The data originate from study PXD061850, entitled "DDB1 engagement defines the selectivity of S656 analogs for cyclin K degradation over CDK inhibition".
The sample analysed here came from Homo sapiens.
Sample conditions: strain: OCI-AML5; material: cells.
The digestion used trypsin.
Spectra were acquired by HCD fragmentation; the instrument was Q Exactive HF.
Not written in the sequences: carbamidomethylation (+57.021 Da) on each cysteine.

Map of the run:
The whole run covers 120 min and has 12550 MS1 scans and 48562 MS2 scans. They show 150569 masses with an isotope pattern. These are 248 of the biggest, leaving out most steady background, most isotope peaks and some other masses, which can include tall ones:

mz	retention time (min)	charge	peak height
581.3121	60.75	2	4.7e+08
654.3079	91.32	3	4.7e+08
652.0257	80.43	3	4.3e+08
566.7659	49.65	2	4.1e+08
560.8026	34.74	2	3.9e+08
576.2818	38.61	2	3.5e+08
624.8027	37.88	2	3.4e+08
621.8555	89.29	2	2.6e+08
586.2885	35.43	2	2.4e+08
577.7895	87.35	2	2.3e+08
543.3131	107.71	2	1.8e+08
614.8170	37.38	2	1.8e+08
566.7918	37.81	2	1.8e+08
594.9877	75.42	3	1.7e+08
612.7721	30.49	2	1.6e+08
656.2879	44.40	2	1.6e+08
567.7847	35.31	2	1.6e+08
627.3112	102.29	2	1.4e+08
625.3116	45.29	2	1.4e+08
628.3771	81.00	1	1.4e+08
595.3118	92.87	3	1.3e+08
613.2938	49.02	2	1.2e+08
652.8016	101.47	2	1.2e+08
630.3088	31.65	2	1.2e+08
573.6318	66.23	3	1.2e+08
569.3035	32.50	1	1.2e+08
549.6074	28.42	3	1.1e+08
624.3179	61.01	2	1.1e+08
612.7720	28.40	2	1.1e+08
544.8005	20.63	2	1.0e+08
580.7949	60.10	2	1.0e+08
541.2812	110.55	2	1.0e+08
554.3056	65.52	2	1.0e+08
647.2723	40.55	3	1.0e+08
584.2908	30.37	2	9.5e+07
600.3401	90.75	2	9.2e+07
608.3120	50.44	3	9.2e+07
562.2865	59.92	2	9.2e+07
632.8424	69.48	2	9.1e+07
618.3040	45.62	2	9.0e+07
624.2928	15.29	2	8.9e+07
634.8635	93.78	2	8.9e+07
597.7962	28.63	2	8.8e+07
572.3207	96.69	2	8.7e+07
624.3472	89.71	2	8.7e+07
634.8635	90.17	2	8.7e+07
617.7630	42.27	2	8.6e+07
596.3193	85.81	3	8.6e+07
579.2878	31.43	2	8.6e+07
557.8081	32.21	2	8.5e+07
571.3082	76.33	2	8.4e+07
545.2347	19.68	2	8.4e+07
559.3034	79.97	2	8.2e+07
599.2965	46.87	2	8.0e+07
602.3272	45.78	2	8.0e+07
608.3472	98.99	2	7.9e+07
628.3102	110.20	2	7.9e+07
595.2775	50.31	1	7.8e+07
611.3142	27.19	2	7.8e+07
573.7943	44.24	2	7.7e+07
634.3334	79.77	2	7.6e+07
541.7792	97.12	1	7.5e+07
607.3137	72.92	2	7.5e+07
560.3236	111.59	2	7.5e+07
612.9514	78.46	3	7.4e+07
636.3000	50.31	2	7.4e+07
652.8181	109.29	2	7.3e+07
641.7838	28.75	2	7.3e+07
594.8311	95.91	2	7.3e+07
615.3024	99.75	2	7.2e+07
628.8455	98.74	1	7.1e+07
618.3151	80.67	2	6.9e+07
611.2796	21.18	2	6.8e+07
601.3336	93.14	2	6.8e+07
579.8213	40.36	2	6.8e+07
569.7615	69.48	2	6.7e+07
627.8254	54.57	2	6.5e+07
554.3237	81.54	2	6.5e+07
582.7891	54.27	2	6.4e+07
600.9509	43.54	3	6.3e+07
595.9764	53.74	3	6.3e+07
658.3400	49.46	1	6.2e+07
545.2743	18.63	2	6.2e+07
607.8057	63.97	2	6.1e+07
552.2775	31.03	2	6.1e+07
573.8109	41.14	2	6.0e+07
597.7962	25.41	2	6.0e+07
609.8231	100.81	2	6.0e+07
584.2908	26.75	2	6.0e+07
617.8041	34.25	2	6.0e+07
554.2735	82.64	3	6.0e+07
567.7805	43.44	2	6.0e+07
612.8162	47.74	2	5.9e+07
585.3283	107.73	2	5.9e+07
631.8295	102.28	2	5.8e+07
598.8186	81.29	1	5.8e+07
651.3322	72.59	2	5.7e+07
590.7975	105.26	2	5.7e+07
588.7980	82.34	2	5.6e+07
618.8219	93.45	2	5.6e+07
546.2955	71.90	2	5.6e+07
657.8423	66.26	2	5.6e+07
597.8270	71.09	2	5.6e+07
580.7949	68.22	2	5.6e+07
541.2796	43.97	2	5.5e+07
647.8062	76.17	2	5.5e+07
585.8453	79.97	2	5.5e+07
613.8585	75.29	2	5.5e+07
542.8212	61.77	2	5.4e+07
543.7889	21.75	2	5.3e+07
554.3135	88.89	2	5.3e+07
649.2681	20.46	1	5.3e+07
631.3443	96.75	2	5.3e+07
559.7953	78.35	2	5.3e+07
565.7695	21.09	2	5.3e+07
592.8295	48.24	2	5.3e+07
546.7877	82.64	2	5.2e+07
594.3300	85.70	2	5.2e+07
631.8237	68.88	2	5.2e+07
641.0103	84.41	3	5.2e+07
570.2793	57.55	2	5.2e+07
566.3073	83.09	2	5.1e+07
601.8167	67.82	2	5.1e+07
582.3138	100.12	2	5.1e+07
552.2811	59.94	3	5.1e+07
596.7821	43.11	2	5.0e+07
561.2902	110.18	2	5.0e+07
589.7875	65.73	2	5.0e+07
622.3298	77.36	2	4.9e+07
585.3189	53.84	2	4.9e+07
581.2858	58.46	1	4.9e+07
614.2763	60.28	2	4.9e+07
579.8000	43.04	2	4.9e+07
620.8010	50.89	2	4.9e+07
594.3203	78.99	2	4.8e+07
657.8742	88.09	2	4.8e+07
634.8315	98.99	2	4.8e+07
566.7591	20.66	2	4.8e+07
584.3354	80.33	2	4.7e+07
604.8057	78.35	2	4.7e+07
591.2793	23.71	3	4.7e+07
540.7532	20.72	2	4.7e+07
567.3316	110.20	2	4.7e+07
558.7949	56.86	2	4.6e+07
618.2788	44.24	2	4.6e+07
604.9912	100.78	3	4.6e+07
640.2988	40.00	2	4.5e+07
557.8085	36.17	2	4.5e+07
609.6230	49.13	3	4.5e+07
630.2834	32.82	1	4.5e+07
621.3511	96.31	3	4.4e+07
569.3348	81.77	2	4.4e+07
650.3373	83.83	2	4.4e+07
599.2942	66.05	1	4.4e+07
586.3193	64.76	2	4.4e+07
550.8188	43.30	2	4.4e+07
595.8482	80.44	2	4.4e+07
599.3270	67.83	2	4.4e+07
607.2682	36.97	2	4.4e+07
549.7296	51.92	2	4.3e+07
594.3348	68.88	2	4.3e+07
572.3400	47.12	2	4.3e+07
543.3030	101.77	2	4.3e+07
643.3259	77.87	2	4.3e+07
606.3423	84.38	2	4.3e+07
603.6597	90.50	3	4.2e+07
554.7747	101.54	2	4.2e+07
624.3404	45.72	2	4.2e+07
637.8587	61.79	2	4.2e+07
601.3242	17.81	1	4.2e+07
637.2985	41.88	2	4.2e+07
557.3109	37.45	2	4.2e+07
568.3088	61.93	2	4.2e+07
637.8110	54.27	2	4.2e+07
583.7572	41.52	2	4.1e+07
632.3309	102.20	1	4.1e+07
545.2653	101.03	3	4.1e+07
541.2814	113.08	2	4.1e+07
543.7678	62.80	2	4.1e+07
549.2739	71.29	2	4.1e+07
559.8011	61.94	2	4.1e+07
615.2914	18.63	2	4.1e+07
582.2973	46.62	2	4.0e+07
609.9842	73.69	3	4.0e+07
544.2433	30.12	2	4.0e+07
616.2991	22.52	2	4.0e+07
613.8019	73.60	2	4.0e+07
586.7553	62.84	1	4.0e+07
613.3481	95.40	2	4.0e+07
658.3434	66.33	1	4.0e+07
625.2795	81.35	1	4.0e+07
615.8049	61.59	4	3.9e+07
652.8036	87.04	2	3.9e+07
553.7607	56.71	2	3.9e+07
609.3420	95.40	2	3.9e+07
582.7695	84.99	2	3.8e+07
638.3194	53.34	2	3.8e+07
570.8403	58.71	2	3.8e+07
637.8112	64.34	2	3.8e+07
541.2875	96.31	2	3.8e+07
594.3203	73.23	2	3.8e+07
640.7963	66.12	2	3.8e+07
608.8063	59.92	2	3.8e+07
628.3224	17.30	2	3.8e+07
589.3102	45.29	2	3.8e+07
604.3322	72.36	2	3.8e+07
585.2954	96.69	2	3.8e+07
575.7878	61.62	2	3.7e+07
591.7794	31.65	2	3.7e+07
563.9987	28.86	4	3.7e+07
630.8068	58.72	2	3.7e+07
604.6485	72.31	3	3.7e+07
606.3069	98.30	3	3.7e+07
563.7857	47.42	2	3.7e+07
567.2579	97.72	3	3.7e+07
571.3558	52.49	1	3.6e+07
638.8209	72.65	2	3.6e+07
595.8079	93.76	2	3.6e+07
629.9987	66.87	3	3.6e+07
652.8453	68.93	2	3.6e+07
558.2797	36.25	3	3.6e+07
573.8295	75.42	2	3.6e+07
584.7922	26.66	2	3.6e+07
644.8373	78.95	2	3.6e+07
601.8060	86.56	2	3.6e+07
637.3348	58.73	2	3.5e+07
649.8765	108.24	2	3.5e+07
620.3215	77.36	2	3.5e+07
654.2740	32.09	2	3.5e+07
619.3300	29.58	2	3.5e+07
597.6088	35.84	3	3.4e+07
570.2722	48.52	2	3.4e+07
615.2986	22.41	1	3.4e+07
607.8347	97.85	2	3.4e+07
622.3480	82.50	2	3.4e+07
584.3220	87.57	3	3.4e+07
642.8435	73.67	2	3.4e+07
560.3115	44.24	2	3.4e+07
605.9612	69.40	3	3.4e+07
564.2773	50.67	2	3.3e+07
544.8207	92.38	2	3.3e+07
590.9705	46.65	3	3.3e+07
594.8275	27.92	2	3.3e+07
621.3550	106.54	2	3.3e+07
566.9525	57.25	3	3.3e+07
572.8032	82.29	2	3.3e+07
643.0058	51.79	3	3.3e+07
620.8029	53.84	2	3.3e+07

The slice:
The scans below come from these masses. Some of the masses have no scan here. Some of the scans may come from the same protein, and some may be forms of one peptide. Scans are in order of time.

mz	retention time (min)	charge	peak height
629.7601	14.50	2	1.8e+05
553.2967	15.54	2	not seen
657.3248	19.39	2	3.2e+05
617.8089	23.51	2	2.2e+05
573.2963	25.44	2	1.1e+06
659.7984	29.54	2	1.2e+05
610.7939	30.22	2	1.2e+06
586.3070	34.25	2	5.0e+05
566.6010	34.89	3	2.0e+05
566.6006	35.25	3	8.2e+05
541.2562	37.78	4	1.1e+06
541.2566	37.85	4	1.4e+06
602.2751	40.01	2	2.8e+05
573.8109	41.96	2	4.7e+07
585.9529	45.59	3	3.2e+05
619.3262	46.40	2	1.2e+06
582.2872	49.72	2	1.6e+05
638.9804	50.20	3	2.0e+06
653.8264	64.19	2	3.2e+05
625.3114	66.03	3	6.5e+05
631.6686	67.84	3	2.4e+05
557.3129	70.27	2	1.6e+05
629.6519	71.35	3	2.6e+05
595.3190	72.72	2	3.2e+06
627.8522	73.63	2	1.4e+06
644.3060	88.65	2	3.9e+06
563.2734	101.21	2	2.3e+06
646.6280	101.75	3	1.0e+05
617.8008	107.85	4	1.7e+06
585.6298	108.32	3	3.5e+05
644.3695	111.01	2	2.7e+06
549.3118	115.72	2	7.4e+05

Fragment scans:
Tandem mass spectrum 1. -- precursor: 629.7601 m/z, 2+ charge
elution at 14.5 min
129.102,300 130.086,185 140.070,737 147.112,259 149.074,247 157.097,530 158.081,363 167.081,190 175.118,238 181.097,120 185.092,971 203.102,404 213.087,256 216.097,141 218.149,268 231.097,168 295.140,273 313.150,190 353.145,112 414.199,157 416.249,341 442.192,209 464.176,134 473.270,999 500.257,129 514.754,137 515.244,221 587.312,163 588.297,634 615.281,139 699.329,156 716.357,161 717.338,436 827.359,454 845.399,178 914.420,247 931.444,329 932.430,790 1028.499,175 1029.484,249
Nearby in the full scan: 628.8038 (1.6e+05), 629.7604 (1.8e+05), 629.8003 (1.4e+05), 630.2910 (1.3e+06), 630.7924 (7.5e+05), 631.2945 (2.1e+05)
Proposed peptide: MQGDPDDTSHR
P(correct): 90%
From: E3 ubiquitin-protein ligase ZNF598 (ZNF598, Q86UK7)
Explained peaks:
- y1, 175.118
- y4, 500.257
- y5, 615.281
- y7, 827.359

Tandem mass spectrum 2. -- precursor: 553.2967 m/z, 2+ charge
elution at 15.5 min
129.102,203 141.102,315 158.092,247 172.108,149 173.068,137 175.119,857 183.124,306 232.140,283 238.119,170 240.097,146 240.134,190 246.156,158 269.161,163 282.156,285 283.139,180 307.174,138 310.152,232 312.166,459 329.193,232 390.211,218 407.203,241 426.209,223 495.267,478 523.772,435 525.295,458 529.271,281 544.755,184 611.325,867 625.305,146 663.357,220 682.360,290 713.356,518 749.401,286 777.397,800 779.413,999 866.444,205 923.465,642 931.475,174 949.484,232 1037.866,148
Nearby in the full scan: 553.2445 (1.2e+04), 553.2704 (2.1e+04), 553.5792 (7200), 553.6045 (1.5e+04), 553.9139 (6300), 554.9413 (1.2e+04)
Proposed peptide: [Delta:H(2)C(2)]-RGSPAPANPGR
P(correct): 90%
From: Ribosomal protein S6 kinase alpha-4 (RPS6KA4, O75676)
Explained peaks:
- y1-NH3, 158.092
- y1, 175.119
- b1, 183.124
- y2, 232.140
- int APA, 240.134
- int PAN, 283.139
- b3-NH3, 310.152
- y3-NH3, 312.166
- y3, 329.193
- y8(2+), 390.211
- b4-NH3, 407.203
- y4-NH3, 426.209
- b5, 495.267
- y6, 611.325
- b7, 663.357
- y7, 682.360
- a8, 749.401
- b8, 777.397
- y8, 779.413
- y9, 866.444
- y10, 923.465
- b10, 931.475

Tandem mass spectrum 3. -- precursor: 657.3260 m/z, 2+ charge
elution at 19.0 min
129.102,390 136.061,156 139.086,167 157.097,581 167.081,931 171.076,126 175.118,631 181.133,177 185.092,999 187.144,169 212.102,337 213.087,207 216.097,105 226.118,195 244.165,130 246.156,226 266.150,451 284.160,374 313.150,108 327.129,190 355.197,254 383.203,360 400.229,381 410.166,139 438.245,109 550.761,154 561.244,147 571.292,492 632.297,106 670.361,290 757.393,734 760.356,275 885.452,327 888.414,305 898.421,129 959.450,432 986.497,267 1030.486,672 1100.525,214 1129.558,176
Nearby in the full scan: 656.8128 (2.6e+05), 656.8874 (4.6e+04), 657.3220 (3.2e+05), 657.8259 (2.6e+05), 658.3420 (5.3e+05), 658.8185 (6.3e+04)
Proposed peptide: [Delta:H(2)C(2)]-ASVAAQQQEEAR
P(correct): 85%
Other candidates: none of these (prob. 15%)
From: E3 ubiquitin-protein ligase ZNF598 (ZNF598, Q86UK7)
Explained peaks:
- a2, 157.097
- b2-H2O, 167.081
- y1, 175.118
- b2, 185.092
- y2, 246.156
- b3-H2O, 266.150
- b3, 284.160
- b4, 355.197
- y5, 632.297
- y6, 760.356
- y7, 888.414
- y8, 959.450
- y9, 1030.486
- y10, 1129.558

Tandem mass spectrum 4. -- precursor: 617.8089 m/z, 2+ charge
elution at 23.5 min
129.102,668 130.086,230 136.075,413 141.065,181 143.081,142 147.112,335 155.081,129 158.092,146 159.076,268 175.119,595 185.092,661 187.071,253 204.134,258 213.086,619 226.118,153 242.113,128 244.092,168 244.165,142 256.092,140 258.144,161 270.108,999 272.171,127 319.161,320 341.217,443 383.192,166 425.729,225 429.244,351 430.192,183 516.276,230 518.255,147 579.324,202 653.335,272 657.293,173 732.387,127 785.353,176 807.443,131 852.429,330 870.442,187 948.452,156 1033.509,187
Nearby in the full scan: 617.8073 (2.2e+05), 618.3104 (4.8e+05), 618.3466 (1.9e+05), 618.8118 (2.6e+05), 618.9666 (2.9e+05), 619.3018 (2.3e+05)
Proposed peptide: [Delta:H(2)C(2)]-DAGLAQHSGPQK
P(correct): 80%
Other candidates: none of these (prob. 20%)
From: FYVE, RhoGEF and PH domain-containing protein 3 (FGD3, Q5JSP0), if the peptide is right
Explained peaks:
- y1-H2O, 129.102
- y1-NH3, 130.086
- y1, 147.112
- int GP, 155.081
- a2, 185.092
- b2, 213.086
- int PQ, 226.118
- a3, 242.113
- y2-NH3, 258.144
- b3, 270.108
- b4, 383.192
- y4, 429.244
- y5, 516.276
- y6, 653.335
- y8, 852.429

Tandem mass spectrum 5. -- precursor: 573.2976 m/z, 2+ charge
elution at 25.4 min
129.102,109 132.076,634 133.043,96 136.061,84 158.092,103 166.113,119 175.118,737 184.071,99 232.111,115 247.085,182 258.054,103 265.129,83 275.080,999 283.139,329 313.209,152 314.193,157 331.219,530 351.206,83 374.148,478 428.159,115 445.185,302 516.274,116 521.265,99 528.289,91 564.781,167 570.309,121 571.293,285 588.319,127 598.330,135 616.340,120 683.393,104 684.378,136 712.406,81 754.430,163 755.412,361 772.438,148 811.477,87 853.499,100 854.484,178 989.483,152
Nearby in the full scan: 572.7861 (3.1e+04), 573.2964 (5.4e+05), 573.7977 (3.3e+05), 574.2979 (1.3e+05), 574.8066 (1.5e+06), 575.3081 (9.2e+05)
Proposed peptide: NCVAIAADRR
P(correct): 99%
From: Proteasome subunit beta type-3 (PSMB3, P49720)
Explained peaks:
- C(cam) immonium, 133.043
- y1-NH3, 158.092
- y1, 175.118
- a2, 247.085
- b2-NH3, 258.054
- b2, 275.080
- y2-H2O, 313.209
- y2-NH3, 314.193
- y2, 331.219
- y6(2+), 351.206
- b3, 374.148
- b4-NH3, 428.159
- b4, 445.185
- y9(2+), 516.274
- precursor-NH3(2+), 564.781
- y5-H2O, 570.309
- y5-NH3, 571.293
- y5, 588.319
- y6-H2O, 683.393
- y6-NH3, 684.378
- y7-H2O, 754.430
- y7-NH3, 755.412
- y7, 772.438
- y8-H2O, 853.499
- y8-NH3, 854.484

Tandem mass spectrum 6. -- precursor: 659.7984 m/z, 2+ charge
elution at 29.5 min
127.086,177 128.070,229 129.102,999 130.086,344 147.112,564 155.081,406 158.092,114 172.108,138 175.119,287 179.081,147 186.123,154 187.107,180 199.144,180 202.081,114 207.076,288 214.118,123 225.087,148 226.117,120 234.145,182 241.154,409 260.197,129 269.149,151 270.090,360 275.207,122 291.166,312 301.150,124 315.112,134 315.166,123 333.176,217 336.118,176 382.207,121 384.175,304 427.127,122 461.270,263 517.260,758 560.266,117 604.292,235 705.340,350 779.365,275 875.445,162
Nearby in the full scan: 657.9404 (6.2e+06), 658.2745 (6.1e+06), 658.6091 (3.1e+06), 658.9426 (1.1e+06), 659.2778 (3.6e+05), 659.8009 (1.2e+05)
Proposed peptide: [Delta:H(2)C(2)]-QCEGITSPEGSK
P(correct): 90%
From: Protein phosphatase methylesterase 1 (PPME1, Q9Y570)
Explained peaks:
- a1, 127.086
- y1-H2O, 129.102
- y1-NH3, 130.086
- y1, 147.112
- b1, 155.081
- y2, 234.145
- y3, 291.166
- b2, 315.112
- b3-NH3, 427.127
- y5, 517.260
- y6, 604.292
- y7, 705.340
- y9, 875.445

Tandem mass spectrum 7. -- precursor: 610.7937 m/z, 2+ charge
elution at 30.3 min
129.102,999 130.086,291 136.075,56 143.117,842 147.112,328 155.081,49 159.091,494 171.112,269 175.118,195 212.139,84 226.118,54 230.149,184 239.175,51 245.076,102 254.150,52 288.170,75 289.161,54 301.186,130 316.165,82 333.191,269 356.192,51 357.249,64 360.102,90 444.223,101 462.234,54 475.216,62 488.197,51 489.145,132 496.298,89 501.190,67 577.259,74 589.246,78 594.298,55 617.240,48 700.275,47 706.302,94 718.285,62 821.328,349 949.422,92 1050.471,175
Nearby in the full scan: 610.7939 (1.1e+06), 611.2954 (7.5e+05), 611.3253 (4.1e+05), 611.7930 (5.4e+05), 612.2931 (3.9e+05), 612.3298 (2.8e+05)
Proposed peptide: AVTKDEDEWK
P(correct): 99%
From: Protein CDV3 homolog (CDV3, Q9UKY7)
Explained peaks:
- y1-H2O, 129.102
- y1-NH3, 130.086
- a2, 143.117
- y1, 147.112
- W immonium, 159.091
- b2, 171.112
- int TK-H2O, 212.139
- int TK, 230.149
- int DE, 245.076
- b3-H2O, 254.150
- y2-NH3, 316.165
- y2, 333.191
- int DED, 360.102
- y3-H2O, 444.223
- y3, 462.234
- y7(2+), 475.216
- int KDED, 488.197
- int DEDE, 489.145
- y4, 577.259
- y5, 706.302
- y6, 821.328
- y7, 949.422
- y8, 1050.471

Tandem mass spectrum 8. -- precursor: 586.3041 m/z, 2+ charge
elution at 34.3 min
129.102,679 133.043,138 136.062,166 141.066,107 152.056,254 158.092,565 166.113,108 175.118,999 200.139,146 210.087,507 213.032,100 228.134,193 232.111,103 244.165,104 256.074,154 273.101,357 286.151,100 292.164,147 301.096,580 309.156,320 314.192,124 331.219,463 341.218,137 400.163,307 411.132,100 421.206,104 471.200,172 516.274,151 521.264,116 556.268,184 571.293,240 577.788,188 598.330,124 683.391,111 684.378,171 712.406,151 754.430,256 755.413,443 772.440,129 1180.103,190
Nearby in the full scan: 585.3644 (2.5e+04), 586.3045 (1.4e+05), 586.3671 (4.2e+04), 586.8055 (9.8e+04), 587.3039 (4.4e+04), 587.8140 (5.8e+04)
Compared with scan 5, this peptide measures about 26.01 Da heavier. The peaks in common include that scan's y1, y2, y7 and y9(2+). Shifted by that mass: scan 5's b2 to 301.096, b3 to 400.163, b4 to 471.200.
Proposed peptide: [Delta:H(2)C(2)]-NCVAIAADRR
P(correct): 90%
From: Proteasome subunit beta type-3 (PSMB3, P49720)
Explained peaks:
- C(cam) immonium, 133.043
- b1, 141.066
- y1-NH3, 158.092
- y1, 175.118
- a2, 273.101
- y5-NH3(2+), 286.151
- b2, 301.096
- y2-NH3, 314.192
- y2, 331.219
- b3, 400.163
- b4, 471.200
- y9(2+), 516.274
- y5-NH3, 571.293
- precursor-NH3(2+), 577.788
- y6-H2O, 683.391
- y6-NH3, 684.378
- y7-H2O, 754.430
- y7-NH3, 755.413
- y7, 772.440

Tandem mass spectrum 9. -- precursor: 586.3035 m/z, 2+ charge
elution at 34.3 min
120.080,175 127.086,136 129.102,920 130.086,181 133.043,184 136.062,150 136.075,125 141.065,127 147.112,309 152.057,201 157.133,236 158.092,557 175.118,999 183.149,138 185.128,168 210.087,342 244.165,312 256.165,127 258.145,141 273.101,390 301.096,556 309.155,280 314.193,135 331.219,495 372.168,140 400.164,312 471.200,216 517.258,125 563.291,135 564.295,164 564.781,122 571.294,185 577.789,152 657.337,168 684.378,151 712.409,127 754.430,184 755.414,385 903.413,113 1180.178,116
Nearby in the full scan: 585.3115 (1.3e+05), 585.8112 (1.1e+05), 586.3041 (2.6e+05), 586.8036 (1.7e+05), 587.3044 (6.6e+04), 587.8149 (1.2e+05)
Same precursor as scan 8 and at about the same time. Recurring here: that scan's b1, b2, b3, b4, y1 and y2.
Proposed peptide: [Delta:H(2)C(2)]-NCVAIAADRR
P(correct): 90%
From: Proteasome subunit beta type-3 (PSMB3, P49720)
Explained peaks:
- C(cam) immonium, 133.043
- b1, 141.065
- int AI-CO, 157.133
- y1-NH3, 158.092
- y1, 175.118
- int AI, 185.128
- int AIA, 256.165
- a2, 273.101
- b2, 301.096
- y2-NH3, 314.193
- y2, 331.219
- a3, 372.168
- b3, 400.164
- b4, 471.200
- y5-NH3, 571.294
- precursor-NH3(2+), 577.789
- y6-NH3, 684.378
- y7-H2O, 754.430
- y7-NH3, 755.414

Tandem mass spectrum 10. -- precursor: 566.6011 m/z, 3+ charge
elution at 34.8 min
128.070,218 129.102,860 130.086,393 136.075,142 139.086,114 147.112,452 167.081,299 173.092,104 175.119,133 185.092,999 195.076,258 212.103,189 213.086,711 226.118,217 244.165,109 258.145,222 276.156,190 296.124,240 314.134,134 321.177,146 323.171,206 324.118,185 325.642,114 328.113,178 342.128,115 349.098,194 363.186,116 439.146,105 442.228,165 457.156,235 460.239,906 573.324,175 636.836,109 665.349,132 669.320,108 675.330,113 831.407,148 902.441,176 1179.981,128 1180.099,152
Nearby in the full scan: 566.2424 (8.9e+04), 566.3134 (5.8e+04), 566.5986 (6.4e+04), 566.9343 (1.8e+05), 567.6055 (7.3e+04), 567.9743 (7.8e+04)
Proposed peptide: [Delta:H(2)C(2)]-EGEDPNKAEELPSEK
P(correct): 85%
Other candidates: none of these (prob. 15%)
From: Cytoplasmic 60S subunit biogenesis factor ZNF622 (ZNF622, Q969S3)
Explained peaks:
- a1, 128.070
- y1-H2O, 129.102
- y1-NH3, 130.086
- y1, 147.112
- y3-H2O(2+), 173.092
- a2, 185.092
- b2-H2O, 195.076
- int PN, 212.103
- b2, 213.086
- y2-H2O, 258.145
- y2, 276.156
- a3, 314.134
- b3-H2O, 324.118
- b3, 342.128
- y3, 363.186
- b4-H2O, 439.146
- y4-H2O, 442.228
- b4, 457.156
- y4, 460.239
- y5, 573.324
- int PNKAEE, 669.320
- y7, 831.407
- y8, 902.441

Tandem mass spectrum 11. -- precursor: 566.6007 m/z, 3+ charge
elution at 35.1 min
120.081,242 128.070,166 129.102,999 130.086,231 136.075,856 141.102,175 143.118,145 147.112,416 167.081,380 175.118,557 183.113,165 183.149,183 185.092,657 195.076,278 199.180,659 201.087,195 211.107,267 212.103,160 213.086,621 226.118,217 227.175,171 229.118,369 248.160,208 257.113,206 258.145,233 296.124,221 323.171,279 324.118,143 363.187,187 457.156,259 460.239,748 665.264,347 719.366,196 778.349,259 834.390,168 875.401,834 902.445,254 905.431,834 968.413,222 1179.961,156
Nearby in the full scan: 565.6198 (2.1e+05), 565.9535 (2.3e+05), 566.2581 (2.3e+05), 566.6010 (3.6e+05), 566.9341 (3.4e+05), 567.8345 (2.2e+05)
Proposed peptide: [Delta:H(2)C(2)]-EGEDPNKAEELPSEK
P(correct): 35%
Other candidates: none of these (prob. 65%)
From: Cytoplasmic 60S subunit biogenesis factor ZNF622 (ZNF622, Q969S3), if the peptide is right
Explained peaks:
- a1, 128.070
- y1-H2O, 129.102
- y1-NH3, 130.086
- y1, 147.112
- a2, 185.092
- b2-H2O, 195.076
- b2, 213.086
- y2-H2O, 258.145
- b3-H2O, 324.118
- y3, 363.187
- b4, 457.156
- y4, 460.239
- y8, 902.445

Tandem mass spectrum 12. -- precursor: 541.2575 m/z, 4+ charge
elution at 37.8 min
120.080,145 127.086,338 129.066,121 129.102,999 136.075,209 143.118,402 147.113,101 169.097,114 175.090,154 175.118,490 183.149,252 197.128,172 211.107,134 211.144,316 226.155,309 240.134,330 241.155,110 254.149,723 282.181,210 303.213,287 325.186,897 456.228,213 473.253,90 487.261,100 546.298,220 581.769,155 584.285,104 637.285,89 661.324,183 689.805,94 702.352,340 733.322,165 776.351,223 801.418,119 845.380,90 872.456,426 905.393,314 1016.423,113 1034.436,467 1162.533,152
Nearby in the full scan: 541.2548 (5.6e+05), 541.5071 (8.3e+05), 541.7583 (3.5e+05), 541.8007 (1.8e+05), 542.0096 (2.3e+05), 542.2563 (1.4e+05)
Proposed peptide: [Delta:H(2)C(2)]-VQAMQISSEKEEDDNEKR
P(correct): 90%
From: Protein CDV3 homolog (CDV3, Q9UKY7)
Explained peaks:
- y1, 175.118
- a2, 226.155
- b2, 254.149
- y2, 303.213
- b3, 325.186
- b4, 456.228
- y4, 546.298
- y9(2+), 581.769
- b5, 584.285
- y10-H2O(2+), 637.285
- y5, 661.324
- y11(2+), 689.805
- y12(2+), 733.322
- y6, 776.351
- y14-NH3(2+), 845.380
- y7, 905.393
- y8-H2O, 1016.423
- y8, 1034.436
- y9, 1162.533

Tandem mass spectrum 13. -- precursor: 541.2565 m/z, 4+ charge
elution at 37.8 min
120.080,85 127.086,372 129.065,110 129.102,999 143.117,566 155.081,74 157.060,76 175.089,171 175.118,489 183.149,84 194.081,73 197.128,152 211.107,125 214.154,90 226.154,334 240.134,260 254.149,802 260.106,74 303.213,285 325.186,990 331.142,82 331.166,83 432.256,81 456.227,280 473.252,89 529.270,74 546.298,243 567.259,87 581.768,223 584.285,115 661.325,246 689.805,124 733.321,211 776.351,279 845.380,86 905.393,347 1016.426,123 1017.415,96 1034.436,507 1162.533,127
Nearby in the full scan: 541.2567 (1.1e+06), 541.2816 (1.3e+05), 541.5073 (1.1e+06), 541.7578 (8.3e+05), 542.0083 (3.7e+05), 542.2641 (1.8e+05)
Same precursor as scan 12 and at about the same time. Recurring here: scan 12's y5, y6, y7, y8, y9, y9(2+), y11(2+) and y12(2+).
Proposed peptide: [Delta:H(2)C(2)]-VQAMQISSEKEEDDNEKR
P(correct): 90%
From: Protein CDV3 homolog (CDV3, Q9UKY7)
Explained peaks:
- y1, 175.118
- a2, 226.154
- b2, 254.149
- int MQ, 260.106
- y2, 303.213
- b3, 325.186
- int QAM, 331.142
- y5(2+), 331.166
- y3, 432.256
- b4, 456.227
- y4-NH3, 529.270
- y4, 546.298
- b5-NH3, 567.259
- y9(2+), 581.768
- b5, 584.285
- y5, 661.325
- y11(2+), 689.805
- y12(2+), 733.321
- y6, 776.351
- y14-NH3(2+), 845.380
- y7, 905.393
- y8-H2O, 1016.426
- y8-NH3, 1017.415
- y8, 1034.436
- y9, 1162.533

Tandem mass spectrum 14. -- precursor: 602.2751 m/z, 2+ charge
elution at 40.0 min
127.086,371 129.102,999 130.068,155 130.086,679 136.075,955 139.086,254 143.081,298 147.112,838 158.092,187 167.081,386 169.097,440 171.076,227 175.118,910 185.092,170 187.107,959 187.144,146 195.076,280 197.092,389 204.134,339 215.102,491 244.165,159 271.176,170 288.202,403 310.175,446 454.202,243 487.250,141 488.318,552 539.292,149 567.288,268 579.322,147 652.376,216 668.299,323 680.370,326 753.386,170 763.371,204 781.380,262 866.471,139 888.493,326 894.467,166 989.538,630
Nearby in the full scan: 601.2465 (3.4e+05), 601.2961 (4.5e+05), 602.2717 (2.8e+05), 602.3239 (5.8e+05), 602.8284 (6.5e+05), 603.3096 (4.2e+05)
Proposed peptide: [Delta:H(2)C(2)]-QGDNCDSIIR
P(correct): 35%
Other candidates: none of these (prob. 65%)
From: Leucine--tRNA ligase, cytoplasmic (LARS1, Q9P2J5), if the peptide is right
Explained peaks:
- a1, 127.086
- y1-NH3, 158.092
- y1, 175.118
- b2-NH3, 195.076
- y2-NH3, 271.176
- y2, 288.202
- y4, 488.318
- y6, 763.371

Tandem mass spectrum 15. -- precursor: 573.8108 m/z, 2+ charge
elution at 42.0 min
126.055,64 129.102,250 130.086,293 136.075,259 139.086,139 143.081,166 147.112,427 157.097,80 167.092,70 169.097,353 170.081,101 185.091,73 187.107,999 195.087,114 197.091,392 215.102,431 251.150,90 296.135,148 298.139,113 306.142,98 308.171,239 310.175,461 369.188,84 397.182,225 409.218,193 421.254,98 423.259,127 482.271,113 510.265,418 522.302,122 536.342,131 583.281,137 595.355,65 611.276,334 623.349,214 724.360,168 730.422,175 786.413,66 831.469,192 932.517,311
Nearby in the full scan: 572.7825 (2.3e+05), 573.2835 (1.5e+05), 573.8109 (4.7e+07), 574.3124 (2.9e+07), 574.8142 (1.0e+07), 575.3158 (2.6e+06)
Proposed peptide: [Delta:H(2)C(2)]-STTTGHLIYK
P(correct): 85%
Other candidates: none of these (prob. 15%)
From: Elongation factor 1-alpha 1 (EEF1A1, P68104) (or a close relative)
Explained peaks:
- y1-H2O, 129.102
- y1-NH3, 130.086
- Y immonium, 136.075
- y1, 147.112
- int GH-CO, 167.092
- a2, 187.107
- int GH, 195.087
- b2-H2O, 197.091
- b2, 215.102
- int HL, 251.150
- int TGH, 296.135
- b3-H2O, 298.139
- b6(2+), 306.142
- int GHL, 308.171
- y2, 310.175
- int TTGH, 397.182
- int TGHL, 409.218
- int GHLI, 421.254
- y3, 423.259
- y4, 536.342
- a6, 583.281
- b6, 611.276
- b7, 724.360
- y6, 730.422
- y7, 831.469
- y8, 932.517

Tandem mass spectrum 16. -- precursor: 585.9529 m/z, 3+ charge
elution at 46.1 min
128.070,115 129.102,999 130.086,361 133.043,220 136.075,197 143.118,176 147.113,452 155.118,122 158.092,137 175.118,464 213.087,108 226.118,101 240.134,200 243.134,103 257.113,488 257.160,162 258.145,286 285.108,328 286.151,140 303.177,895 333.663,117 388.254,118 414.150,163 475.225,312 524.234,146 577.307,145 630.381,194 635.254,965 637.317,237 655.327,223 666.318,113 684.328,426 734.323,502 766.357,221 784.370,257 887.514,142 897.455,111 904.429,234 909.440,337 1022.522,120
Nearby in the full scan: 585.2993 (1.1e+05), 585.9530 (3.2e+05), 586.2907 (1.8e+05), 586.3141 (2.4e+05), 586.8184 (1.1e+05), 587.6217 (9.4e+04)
Proposed peptide: KPDAQSGPAGLVCGDQR
P(correct): 99%
From: DNA-directed RNA polymerase III subunit RPC5 (POLR3E, Q9NVU0)
Explained peaks:
- C(cam) immonium, 133.043
- y1-NH3, 158.092
- y1, 175.118
- int PD, 213.087
- int GPA, 226.118
- y2-NH3, 286.151
- y2, 303.177
- b7-H2O(2+), 333.663
- y4, 475.225
- y5, 635.254
- b7-H2O, 666.318
- b7, 684.328
- y6, 734.323
- y8, 904.429
- b10, 909.440
- b11, 1022.522

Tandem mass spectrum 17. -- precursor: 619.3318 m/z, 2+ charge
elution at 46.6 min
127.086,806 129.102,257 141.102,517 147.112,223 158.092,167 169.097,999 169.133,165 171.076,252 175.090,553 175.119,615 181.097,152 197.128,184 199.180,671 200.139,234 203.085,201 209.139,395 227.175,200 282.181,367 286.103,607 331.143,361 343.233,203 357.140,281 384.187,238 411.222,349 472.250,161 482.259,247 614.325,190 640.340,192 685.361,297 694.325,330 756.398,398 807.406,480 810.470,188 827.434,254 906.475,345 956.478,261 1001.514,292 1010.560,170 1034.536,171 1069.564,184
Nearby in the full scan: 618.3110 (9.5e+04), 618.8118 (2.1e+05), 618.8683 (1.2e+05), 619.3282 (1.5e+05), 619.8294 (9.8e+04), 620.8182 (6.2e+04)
Proposed peptide: [Delta:H(2)C(2)]-AALEAAAAAAPER
P(correct): 85%
Other candidates: none of these (prob. 15%)
From: E3 ubiquitin-protein ligase ZNF598 (ZNF598, Q86UK7)
Explained peaks:
- a2, 141.102
- y1-NH3, 158.092
- b2, 169.097
- y1, 175.119
- b3, 282.181
- y3-NH3, 384.187
- b4, 411.222
- y4, 472.250
- b5, 482.259
- y6, 614.325
- y7, 685.361
- y8, 756.398
- y9, 827.434
- y10, 956.478
- y11, 1069.564

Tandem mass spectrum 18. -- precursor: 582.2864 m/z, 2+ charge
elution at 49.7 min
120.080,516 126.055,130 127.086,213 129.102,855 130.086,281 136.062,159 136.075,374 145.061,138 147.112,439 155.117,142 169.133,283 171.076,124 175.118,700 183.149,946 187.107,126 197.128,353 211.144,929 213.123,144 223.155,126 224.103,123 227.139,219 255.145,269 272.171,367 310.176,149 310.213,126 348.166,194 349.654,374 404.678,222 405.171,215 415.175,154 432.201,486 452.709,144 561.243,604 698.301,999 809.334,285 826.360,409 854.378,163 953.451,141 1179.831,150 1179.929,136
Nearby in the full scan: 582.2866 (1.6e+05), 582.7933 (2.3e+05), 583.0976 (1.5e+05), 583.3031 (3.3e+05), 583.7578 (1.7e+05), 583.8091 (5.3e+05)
Proposed peptide: [Gln->pyro-Glu]-QLLQHECPR
P(correct): 99%
From: E3 ubiquitin-protein ligase ZNF598 (ZNF598, Q86UK7)
Explained peaks:
- y1, 175.118
- a2, 197.128
- y2-NH3, 255.145
- y2, 272.171
- a3, 310.213
- y5(2+), 349.654
- y6-H2O(2+), 404.678
- y6-NH3(2+), 405.171
- y3-NH3, 415.175
- y3, 432.201
- y4, 561.243
- y5, 698.301
- y6-NH3, 809.334
- y6, 826.360

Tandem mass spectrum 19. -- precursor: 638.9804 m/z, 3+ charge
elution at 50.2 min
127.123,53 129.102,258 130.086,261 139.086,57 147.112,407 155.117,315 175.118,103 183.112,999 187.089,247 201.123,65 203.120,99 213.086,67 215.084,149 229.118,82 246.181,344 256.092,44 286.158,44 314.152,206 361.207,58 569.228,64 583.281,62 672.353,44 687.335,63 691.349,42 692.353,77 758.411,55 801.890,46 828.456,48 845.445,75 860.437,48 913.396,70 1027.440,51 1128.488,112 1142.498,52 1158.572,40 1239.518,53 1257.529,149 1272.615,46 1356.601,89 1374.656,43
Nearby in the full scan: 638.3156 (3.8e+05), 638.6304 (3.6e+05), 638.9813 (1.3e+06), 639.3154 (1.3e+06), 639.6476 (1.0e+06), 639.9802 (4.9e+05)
Proposed peptide: [Delta:H(2)C(2)]-VGMVETNSQDRPVDDVK
P(correct): 90%
From: Peptidyl-prolyl cis-trans isomerase-like 1 (PPIL1, Q9Y3C6)
Explained peaks:
- y1-H2O, 129.102
- y1-NH3, 130.086
- y1, 147.112
- a2, 155.117
- b2, 183.112
- int VE-CO, 201.123
- int VE, 229.118
- y2, 246.181
- a3, 286.158
- b3, 314.152
- y3, 361.207
- y6, 672.353
- y12(2+), 687.335
- y7, 828.456
- y10, 1158.572
- y11, 1272.615

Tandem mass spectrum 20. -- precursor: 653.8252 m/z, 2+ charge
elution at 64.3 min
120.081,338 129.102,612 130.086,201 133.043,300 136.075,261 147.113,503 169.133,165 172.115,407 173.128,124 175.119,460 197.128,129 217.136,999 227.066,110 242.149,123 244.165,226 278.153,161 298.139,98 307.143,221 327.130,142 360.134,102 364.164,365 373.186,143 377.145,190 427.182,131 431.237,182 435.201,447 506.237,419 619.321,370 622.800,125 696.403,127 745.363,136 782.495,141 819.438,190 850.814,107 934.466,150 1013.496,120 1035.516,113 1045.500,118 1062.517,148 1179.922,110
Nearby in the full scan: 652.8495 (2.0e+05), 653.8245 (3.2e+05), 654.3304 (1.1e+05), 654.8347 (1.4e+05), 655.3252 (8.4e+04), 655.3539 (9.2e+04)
Proposed peptide: MLQDTVLAAGCK
P(correct): 90%
From: DNA-directed RNA polymerase III subunit RPC5 (POLR3E, Q9NVU0)
Explained peaks:
- y1-H2O, 129.102
- y1-NH3, 130.086
- C(cam) immonium, 133.043
- y1, 147.113
- a2, 217.136
- int LQ, 242.149
- y2, 307.143
- int AAGC, 360.134
- y3, 364.164
- b3, 373.186
- y4, 435.201
- y5, 506.237
- y6, 619.321
- y8, 819.438
- y9, 934.466
- y10-NH3, 1045.500
- y10, 1062.517

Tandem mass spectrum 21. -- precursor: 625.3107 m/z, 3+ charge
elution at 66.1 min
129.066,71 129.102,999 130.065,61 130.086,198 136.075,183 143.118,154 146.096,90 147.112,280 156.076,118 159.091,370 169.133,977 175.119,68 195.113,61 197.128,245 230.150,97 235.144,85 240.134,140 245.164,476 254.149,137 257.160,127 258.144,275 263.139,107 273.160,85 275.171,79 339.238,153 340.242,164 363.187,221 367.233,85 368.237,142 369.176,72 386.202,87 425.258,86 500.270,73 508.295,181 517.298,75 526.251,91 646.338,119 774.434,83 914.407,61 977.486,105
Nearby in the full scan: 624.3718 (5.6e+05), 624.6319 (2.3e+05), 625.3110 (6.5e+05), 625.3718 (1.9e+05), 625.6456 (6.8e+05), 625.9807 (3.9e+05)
Proposed peptide: [Delta:H(2)C(2)]-AVTKDEDEWKELEQK
P(correct): 85%
Other candidates: none of these (prob. 15%)
From: Protein CDV3 homolog (CDV3, Q9UKY7)
Explained peaks:
- y1-H2O, 129.102
- y1-NH3, 130.086
- y1, 147.112
- W immonium, 159.091
- a2, 169.133
- b2, 197.128
- int TK, 230.150
- y2-H2O, 257.160
- y2-NH3, 258.144
- y2, 275.171
- y3-H2O, 386.202
- y4-NH3, 500.270
- y4, 517.298
- y12(3+), 526.251
- y5, 646.338
- y6, 774.434
- b8, 914.407

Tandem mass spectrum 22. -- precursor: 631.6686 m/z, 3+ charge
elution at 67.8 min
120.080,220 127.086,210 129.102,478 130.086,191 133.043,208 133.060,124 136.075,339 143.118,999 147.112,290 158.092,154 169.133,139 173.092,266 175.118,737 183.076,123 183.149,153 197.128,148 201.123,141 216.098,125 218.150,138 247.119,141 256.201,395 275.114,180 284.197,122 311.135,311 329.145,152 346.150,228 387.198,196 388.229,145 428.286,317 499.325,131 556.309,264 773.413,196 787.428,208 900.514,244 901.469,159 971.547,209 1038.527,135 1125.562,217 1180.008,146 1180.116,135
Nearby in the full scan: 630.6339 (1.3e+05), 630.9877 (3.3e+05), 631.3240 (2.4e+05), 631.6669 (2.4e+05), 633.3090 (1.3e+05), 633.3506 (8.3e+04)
Proposed peptide: [Delta:H(2)C(2)]-SSQIGAVVSHQSSVIPDR
P(correct): 40%
Other candidates: none of these (prob. 60%)
From: Pyridoxine-5'-phosphate oxidase (PNPO, Q9NVS9), if the peptide is right
Explained peaks:
- y1-NH3, 158.092
- a2, 173.092
- y1, 175.118
- b2-H2O, 183.076
- b3-H2O, 311.135
- b3, 329.145
- y3, 387.198
- y7, 773.413
- y8, 901.469
- y9, 1038.527
- y10, 1125.562

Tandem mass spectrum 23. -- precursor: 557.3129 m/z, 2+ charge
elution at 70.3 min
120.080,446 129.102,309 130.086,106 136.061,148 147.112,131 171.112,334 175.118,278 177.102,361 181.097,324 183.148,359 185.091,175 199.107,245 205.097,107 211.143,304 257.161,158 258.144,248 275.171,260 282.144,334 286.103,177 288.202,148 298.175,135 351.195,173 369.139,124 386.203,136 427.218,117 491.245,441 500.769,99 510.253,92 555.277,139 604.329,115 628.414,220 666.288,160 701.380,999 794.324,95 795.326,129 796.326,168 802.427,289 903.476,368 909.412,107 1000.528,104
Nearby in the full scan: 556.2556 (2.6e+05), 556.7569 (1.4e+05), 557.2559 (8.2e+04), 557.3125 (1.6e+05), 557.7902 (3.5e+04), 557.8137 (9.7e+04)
Proposed peptide: LPTTPISEQK
P(correct): 99%
From: Small ribosomal subunit protein uS3 (RPS3, P23396)
Explained peaks:
- y1-H2O, 129.102
- y1-NH3, 130.086
- y1, 147.112
- int PT-CO, 171.112
- int PT-H2O, 181.097
- a2, 183.148
- int PT, 199.107
- b2, 211.143
- y2-H2O, 257.161
- y2-NH3, 258.144
- y2, 275.171
- int PIS, 298.175
- y6(2+), 351.195
- y3-H2O, 386.203
- int PISE, 427.218
- y4, 491.245
- y9(2+), 500.769
- int PISEQ, 555.277
- y5, 604.329
- y6, 701.380
- y7, 802.427
- y8, 903.476
- y9, 1000.528

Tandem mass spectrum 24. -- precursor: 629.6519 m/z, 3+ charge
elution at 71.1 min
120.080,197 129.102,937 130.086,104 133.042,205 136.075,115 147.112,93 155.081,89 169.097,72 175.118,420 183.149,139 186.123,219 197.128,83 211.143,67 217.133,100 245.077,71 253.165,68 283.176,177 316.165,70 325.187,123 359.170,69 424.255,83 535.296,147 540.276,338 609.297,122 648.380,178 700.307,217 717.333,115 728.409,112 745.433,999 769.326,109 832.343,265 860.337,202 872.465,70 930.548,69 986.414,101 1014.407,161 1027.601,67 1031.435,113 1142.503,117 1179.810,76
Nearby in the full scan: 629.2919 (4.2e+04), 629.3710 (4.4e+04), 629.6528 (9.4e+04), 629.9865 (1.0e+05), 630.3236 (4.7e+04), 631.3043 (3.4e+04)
Proposed peptide: [Delta:H(2)C(2)]-IREDCCPGKPLNVFR
P(correct): 65%
Other candidates: none of these (prob. 35%)
From: Leucine--tRNA ligase, cytoplasmic (LARS1, Q9P2J5), if the peptide is right
Explained peaks:
- F immonium, 120.080
- C(cam) immonium, 133.042
- int PG, 155.081
- y1, 175.118
- int PL-CO, 183.149
- int GK, 186.123
- int PL, 211.143
- int ED, 245.077
- int PGK, 283.176
- int PLN, 325.187
- int PLNV, 424.255
- y4, 535.296
- b4, 540.276
- y5, 648.380
- b5, 700.307
- y6-NH3, 728.409
- y6, 745.433
- a6, 832.343
- b6, 860.337
- y8, 930.548
- a8, 986.414
- b8, 1014.407
- y9, 1027.601
- b9, 1142.503

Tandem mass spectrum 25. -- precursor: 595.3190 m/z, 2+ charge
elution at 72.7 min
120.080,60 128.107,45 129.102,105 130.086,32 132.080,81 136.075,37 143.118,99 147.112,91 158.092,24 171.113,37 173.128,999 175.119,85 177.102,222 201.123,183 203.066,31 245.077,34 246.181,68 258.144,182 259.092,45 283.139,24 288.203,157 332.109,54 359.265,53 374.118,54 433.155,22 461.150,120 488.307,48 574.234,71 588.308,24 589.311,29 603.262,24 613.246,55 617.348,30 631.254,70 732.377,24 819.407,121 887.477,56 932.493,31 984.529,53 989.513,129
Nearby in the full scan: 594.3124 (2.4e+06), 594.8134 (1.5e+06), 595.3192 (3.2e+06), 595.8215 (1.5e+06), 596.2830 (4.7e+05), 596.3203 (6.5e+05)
Proposed peptide: SLGLSDEEIVK
P(correct): 99%
From: Leucine--tRNA ligase, cytoplasmic (LARS1, Q9P2J5)
Explained peaks:
- y1-H2O, 129.102
- y1-NH3, 130.086
- int LG-CO, 143.118
- y1, 147.112
- int LG, 171.113
- a2, 173.128
- b2, 201.123
- int SD, 203.066
- int DE, 245.077
- y2, 246.181
- b3, 258.144
- int EE, 259.092
- int SDE, 332.109
- y3, 359.265
- int DEE, 374.118
- int SDEE, 461.150
- y4, 488.307
- y5, 617.348
- y6, 732.377
- y7, 819.407
- y8, 932.493
- y9, 989.513

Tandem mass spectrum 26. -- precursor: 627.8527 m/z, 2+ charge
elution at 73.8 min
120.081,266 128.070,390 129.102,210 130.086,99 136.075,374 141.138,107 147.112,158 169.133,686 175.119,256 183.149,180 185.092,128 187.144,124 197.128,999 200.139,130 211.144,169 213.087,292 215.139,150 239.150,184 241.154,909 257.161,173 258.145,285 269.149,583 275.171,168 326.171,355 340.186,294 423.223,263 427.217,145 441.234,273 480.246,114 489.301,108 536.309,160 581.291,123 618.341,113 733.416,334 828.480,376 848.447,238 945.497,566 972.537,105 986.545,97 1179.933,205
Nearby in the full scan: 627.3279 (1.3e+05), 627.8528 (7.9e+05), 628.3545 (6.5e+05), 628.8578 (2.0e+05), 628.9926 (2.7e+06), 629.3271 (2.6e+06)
Proposed peptide: [Delta:H(2)C(2)]-IEGTPLETIQK
P(correct): 90%
From: NADH dehydrogenase [ubiquinone] 1 beta subcomplex subunit 3 (NDUFB3, O43676)
Explained peaks:
- y1-H2O, 129.102
- y1-NH3, 130.086
- y1, 147.112
- a2, 241.154
- y2-H2O, 257.161
- y2-NH3, 258.145
- b2, 269.149
- y2, 275.171
- b3, 326.171
- int PLE, 340.186
- b4, 427.217
- int TPLE, 441.234
- y4, 489.301
- y5, 618.341
- y7, 828.480
- y9, 986.545

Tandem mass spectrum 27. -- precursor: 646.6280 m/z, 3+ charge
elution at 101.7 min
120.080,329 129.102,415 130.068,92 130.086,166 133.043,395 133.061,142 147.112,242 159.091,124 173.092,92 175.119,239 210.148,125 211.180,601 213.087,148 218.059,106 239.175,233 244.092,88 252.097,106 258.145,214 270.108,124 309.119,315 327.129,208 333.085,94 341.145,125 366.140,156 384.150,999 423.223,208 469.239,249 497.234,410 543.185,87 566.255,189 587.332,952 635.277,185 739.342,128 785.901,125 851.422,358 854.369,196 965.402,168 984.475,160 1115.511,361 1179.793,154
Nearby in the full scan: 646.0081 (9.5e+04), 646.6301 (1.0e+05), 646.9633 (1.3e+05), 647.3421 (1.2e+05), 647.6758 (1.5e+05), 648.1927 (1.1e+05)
Proposed peptide: [Delta:H(2)C(2)]-EGGGGISCVLQDGCVFEK
P(correct): 90%
From: Oxygen-dependent coproporphyrinogen-III oxidase, mitochondrial (CPOX, P36551)
Explained peaks:
- F immonium, 120.080
- y1-H2O, 129.102
- y2-NH3(2+), 130.068
- y1-NH3, 130.086
- C(cam) immonium, 133.043
- y1, 147.112
- b2, 213.087
- int GC, 218.059
- int QD, 244.092
- b3-H2O, 252.097
- y2-H2O, 258.145
- b3, 270.108
- b4-H2O, 309.119
- b4, 327.129
- int DGC, 333.085
- b5-H2O, 366.140
- b5, 384.150
- y3, 423.223
- a6, 469.239
- b6, 497.234
- b7-H2O, 566.255
- y6, 739.342
- y7, 854.369
- y8-NH3, 965.402

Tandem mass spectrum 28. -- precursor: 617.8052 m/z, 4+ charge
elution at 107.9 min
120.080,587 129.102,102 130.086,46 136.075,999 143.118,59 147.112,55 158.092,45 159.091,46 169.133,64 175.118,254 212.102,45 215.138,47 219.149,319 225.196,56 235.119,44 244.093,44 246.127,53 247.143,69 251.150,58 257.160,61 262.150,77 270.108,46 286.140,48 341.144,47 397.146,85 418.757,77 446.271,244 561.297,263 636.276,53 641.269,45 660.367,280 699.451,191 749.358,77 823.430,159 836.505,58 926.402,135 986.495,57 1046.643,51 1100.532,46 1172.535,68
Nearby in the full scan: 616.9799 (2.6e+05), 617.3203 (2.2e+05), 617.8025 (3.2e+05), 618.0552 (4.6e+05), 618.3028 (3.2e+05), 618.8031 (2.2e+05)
Proposed peptide: FVDGLMIHSGDPVNYYVDTAVR
P(correct): 90%
From: Small ribosomal subunit protein uS3 (RPS3, P23396)
Explained peaks:
- F immonium, 120.080
- Y immonium, 136.075
- y1-NH3, 158.092
- y1, 175.118
- a2, 219.149
- b2, 247.143
- int IH, 251.150
- y2-NH3, 257.160
- int GDP, 270.108
- int DGL, 286.140
- int HSGD, 397.146
- y4, 446.271
- y5, 561.297
- y6, 660.367
- y7, 823.430
- y8, 986.495
- y9, 1100.532
- b11, 1172.535

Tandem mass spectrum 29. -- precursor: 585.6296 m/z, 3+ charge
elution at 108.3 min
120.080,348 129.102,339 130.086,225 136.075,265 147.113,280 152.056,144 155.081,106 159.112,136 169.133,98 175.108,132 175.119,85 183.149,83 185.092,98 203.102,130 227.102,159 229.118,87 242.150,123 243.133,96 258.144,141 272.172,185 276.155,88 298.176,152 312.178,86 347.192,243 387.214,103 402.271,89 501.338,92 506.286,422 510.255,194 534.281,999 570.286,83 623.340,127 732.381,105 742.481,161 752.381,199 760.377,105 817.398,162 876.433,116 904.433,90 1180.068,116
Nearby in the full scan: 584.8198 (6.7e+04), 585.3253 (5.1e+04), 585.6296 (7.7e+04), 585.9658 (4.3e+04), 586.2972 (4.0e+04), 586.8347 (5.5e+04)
Proposed peptide: [Delta:H(2)C(2)]-RFGFPEGSVELYAEK
P(correct): 85%
Other candidates: none of these (prob. 15%)
From: Small ribosomal subunit protein uS3 (RPS3, P23396)
Explained peaks:
- F immonium, 120.080
- y1-H2O, 129.102
- y1-NH3, 130.086
- Y immonium, 136.075
- y1, 147.113
- int PE, 227.102
- int VE, 229.118
- int EL, 243.133
- y2-H2O, 258.144
- y2, 276.155
- y3, 347.192
- b3, 387.214
- a4, 506.286
- y4, 510.255
- b4, 534.281
- y5, 623.340
- a6, 732.381
- y6, 752.381
- b6, 760.377
- b7, 817.398
- a8, 876.433
- b8, 904.433

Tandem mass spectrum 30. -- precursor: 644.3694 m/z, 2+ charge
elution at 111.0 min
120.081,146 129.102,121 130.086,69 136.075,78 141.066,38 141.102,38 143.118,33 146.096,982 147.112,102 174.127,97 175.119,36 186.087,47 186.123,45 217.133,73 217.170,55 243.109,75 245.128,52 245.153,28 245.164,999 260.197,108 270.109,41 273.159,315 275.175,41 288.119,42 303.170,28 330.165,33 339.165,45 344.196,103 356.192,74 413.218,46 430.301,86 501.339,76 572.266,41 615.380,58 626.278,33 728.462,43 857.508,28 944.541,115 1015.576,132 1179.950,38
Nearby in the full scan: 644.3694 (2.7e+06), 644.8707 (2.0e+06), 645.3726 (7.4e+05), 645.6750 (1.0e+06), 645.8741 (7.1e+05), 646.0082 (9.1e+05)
Proposed peptide: [Delta:H(2)C(2)]-VFASELNAGIIK
P(correct): 85%
Other candidates: none of these (prob. 15%)
From: Leucine--tRNA ligase, cytoplasmic (LARS1, Q9P2J5)
Explained peaks:
- F immonium, 120.081
- y1-H2O, 129.102
- y1-NH3, 130.086
- y1, 147.112
- int NA, 186.087
- int NAG, 243.109
- a2, 245.164
- y2, 260.197
- int ASE-H2O, 270.109
- b2, 273.159
- int ASE, 288.119
- int SEL, 330.165
- b3, 344.196
- int LNAG, 356.192
- b4-H2O, 413.218
- y4, 430.301
- y5, 501.339
- y6, 615.380
- y7, 728.462
- y8, 857.508
- y9, 944.541
- y10, 1015.576

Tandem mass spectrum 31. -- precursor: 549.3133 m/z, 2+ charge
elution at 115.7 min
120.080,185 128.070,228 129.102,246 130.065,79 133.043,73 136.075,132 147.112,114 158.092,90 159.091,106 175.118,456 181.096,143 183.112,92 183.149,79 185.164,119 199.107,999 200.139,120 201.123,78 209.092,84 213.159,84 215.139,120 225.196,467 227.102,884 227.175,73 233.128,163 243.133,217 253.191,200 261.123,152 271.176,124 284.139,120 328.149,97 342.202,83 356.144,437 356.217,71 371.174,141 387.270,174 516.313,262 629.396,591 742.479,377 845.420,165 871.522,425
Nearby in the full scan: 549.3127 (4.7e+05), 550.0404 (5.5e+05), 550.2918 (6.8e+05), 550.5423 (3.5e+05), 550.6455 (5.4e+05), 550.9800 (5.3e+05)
Proposed peptide: [Delta:H(2)C(2)]-EAEILEVLR
P(correct): 90%
From: Oxygen-dependent coproporphyrinogen-III oxidase, mitochondrial (CPOX, P36551)
Explained peaks:
- a1, 128.070
- y1-NH3, 158.092
- y1, 175.118
- int VL-CO, 185.164
- a2, 199.107
- b2-H2O, 209.092
- int VL, 213.159
- int EI-CO, 215.139
- b2, 227.102
- int IL, 227.175
- int EI, 243.133
- y2-NH3, 271.176
- a3, 328.149
- int LEV, 342.202
- b3, 356.144
- int EIL, 356.217
- y3, 387.270
- y4, 516.313
- y5, 629.396
- y6, 742.479
- y7, 871.522

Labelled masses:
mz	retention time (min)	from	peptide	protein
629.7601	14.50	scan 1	MQGDPDDTSHR	ZNF598
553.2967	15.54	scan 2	[Delta:H(2)C(2)]-RGSPAPANPGR	RPS6KA4
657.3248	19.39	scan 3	[Delta:H(2)C(2)]-ASVAAQQQEEAR	ZNF598
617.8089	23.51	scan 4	[Delta:H(2)C(2)]-DAGLAQHSGPQK (uncertain)	FGD3, if the peptide is right
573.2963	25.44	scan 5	NCVAIAADRR	PSMB3
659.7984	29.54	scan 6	[Delta:H(2)C(2)]-QCEGITSPEGSK	PPME1
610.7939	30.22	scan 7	AVTKDEDEWK	CDV3
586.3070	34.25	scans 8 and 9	[Delta:H(2)C(2)]-NCVAIAADRR	PSMB3
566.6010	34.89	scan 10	[Delta:H(2)C(2)]-EGEDPNKAEELPSEK	ZNF622
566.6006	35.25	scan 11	[Delta:H(2)C(2)]-EGEDPNKAEELPSEK (only a guess)	ZNF622, if the peptide is right
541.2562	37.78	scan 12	[Delta:H(2)C(2)]-VQAMQISSEKEEDDNEKR	CDV3
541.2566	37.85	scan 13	[Delta:H(2)C(2)]-VQAMQISSEKEEDDNEKR	CDV3
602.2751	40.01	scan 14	[Delta:H(2)C(2)]-QGDNCDSIIR (only a guess)	LARS1, if the peptide is right
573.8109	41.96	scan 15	[Delta:H(2)C(2)]-STTTGHLIYK	EEF1A1 (or a close relative)
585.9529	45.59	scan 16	KPDAQSGPAGLVCGDQR	POLR3E
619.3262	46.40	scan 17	[Delta:H(2)C(2)]-AALEAAAAAAPER	ZNF598
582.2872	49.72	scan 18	[Gln->pyro-Glu]-QLLQHECPR	ZNF598
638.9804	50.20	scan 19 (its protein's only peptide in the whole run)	[Delta:H(2)C(2)]-VGMVETNSQDRPVDDVK	PPIL1 (rests on one peptide)
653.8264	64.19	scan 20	MLQDTVLAAGCK	POLR3E
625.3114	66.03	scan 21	[Delta:H(2)C(2)]-AVTKDEDEWKELEQK	CDV3
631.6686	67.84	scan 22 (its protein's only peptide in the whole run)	[Delta:H(2)C(2)]-SSQIGAVVSHQSSVIPDR (only a guess)	PNPO, if the peptide is right (rests on one peptide)
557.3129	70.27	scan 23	LPTTPISEQK	RPS3
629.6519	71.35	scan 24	[Delta:H(2)C(2)]-IREDCCPGKPLNVFR (uncertain)	LARS1, if the peptide is right
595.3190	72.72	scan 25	SLGLSDEEIVK	LARS1
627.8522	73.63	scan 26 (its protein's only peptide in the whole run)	[Delta:H(2)C(2)]-IEGTPLETIQK	NDUFB3 (rests on one peptide)
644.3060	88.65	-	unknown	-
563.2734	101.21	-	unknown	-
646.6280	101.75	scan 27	[Delta:H(2)C(2)]-EGGGGISCVLQDGCVFEK	CPOX
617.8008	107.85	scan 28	FVDGLMIHSGDPVNYYVDTAVR	RPS3
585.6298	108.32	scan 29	[Delta:H(2)C(2)]-RFGFPEGSVELYAEK	RPS3
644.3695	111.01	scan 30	[Delta:H(2)C(2)]-VFASELNAGIIK	LARS1
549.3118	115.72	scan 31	[Delta:H(2)C(2)]-EAEILEVLR	CPOX

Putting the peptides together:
- Scans 1, 3, 17 and 18: 4 peptides of E3 ubiquitin-protein ligase ZNF598 (ZNF598, Q86UK7). These scans cover residues 12-24, 113-121, 174-184 and 351-362 of its 904 residues.
- Scans 7, 12, 13 and 21: 3 peptides of Protein CDV3 homolog (CDV3, Q9UKY7). These scans cover residues 77-91 and 100-117 of its 258 residues.
- Scans 16 and 20: 2 peptides of DNA-directed RNA polymerase III subunit RPC5 (POLR3E, Q9NVU0). These scans cover residues 444-460 and 606-617 of its 708 residues.
- Scans 23, 28 and 29: 3 peptides of Small ribosomal subunit protein uS3 (RPS3, P23396). These scans cover residues 76-90, 152-173 and 218-227 of its 243 residues.
- Scans 25 and 30: 2 peptides of Leucine--tRNA ligase, cytoplasmic (LARS1, Q9P2J5). These scans cover residues 163-173 and 796-807 of its 1176 residues. Scans 14 and 24 may belong here too.
- Scans 27 and 31: 2 peptides of Oxygen-dependent coproporphyrinogen-III oxidase, mitochondrial (CPOX, P36551). These scans cover residues 185-202 and 439-447 of its 454 residues.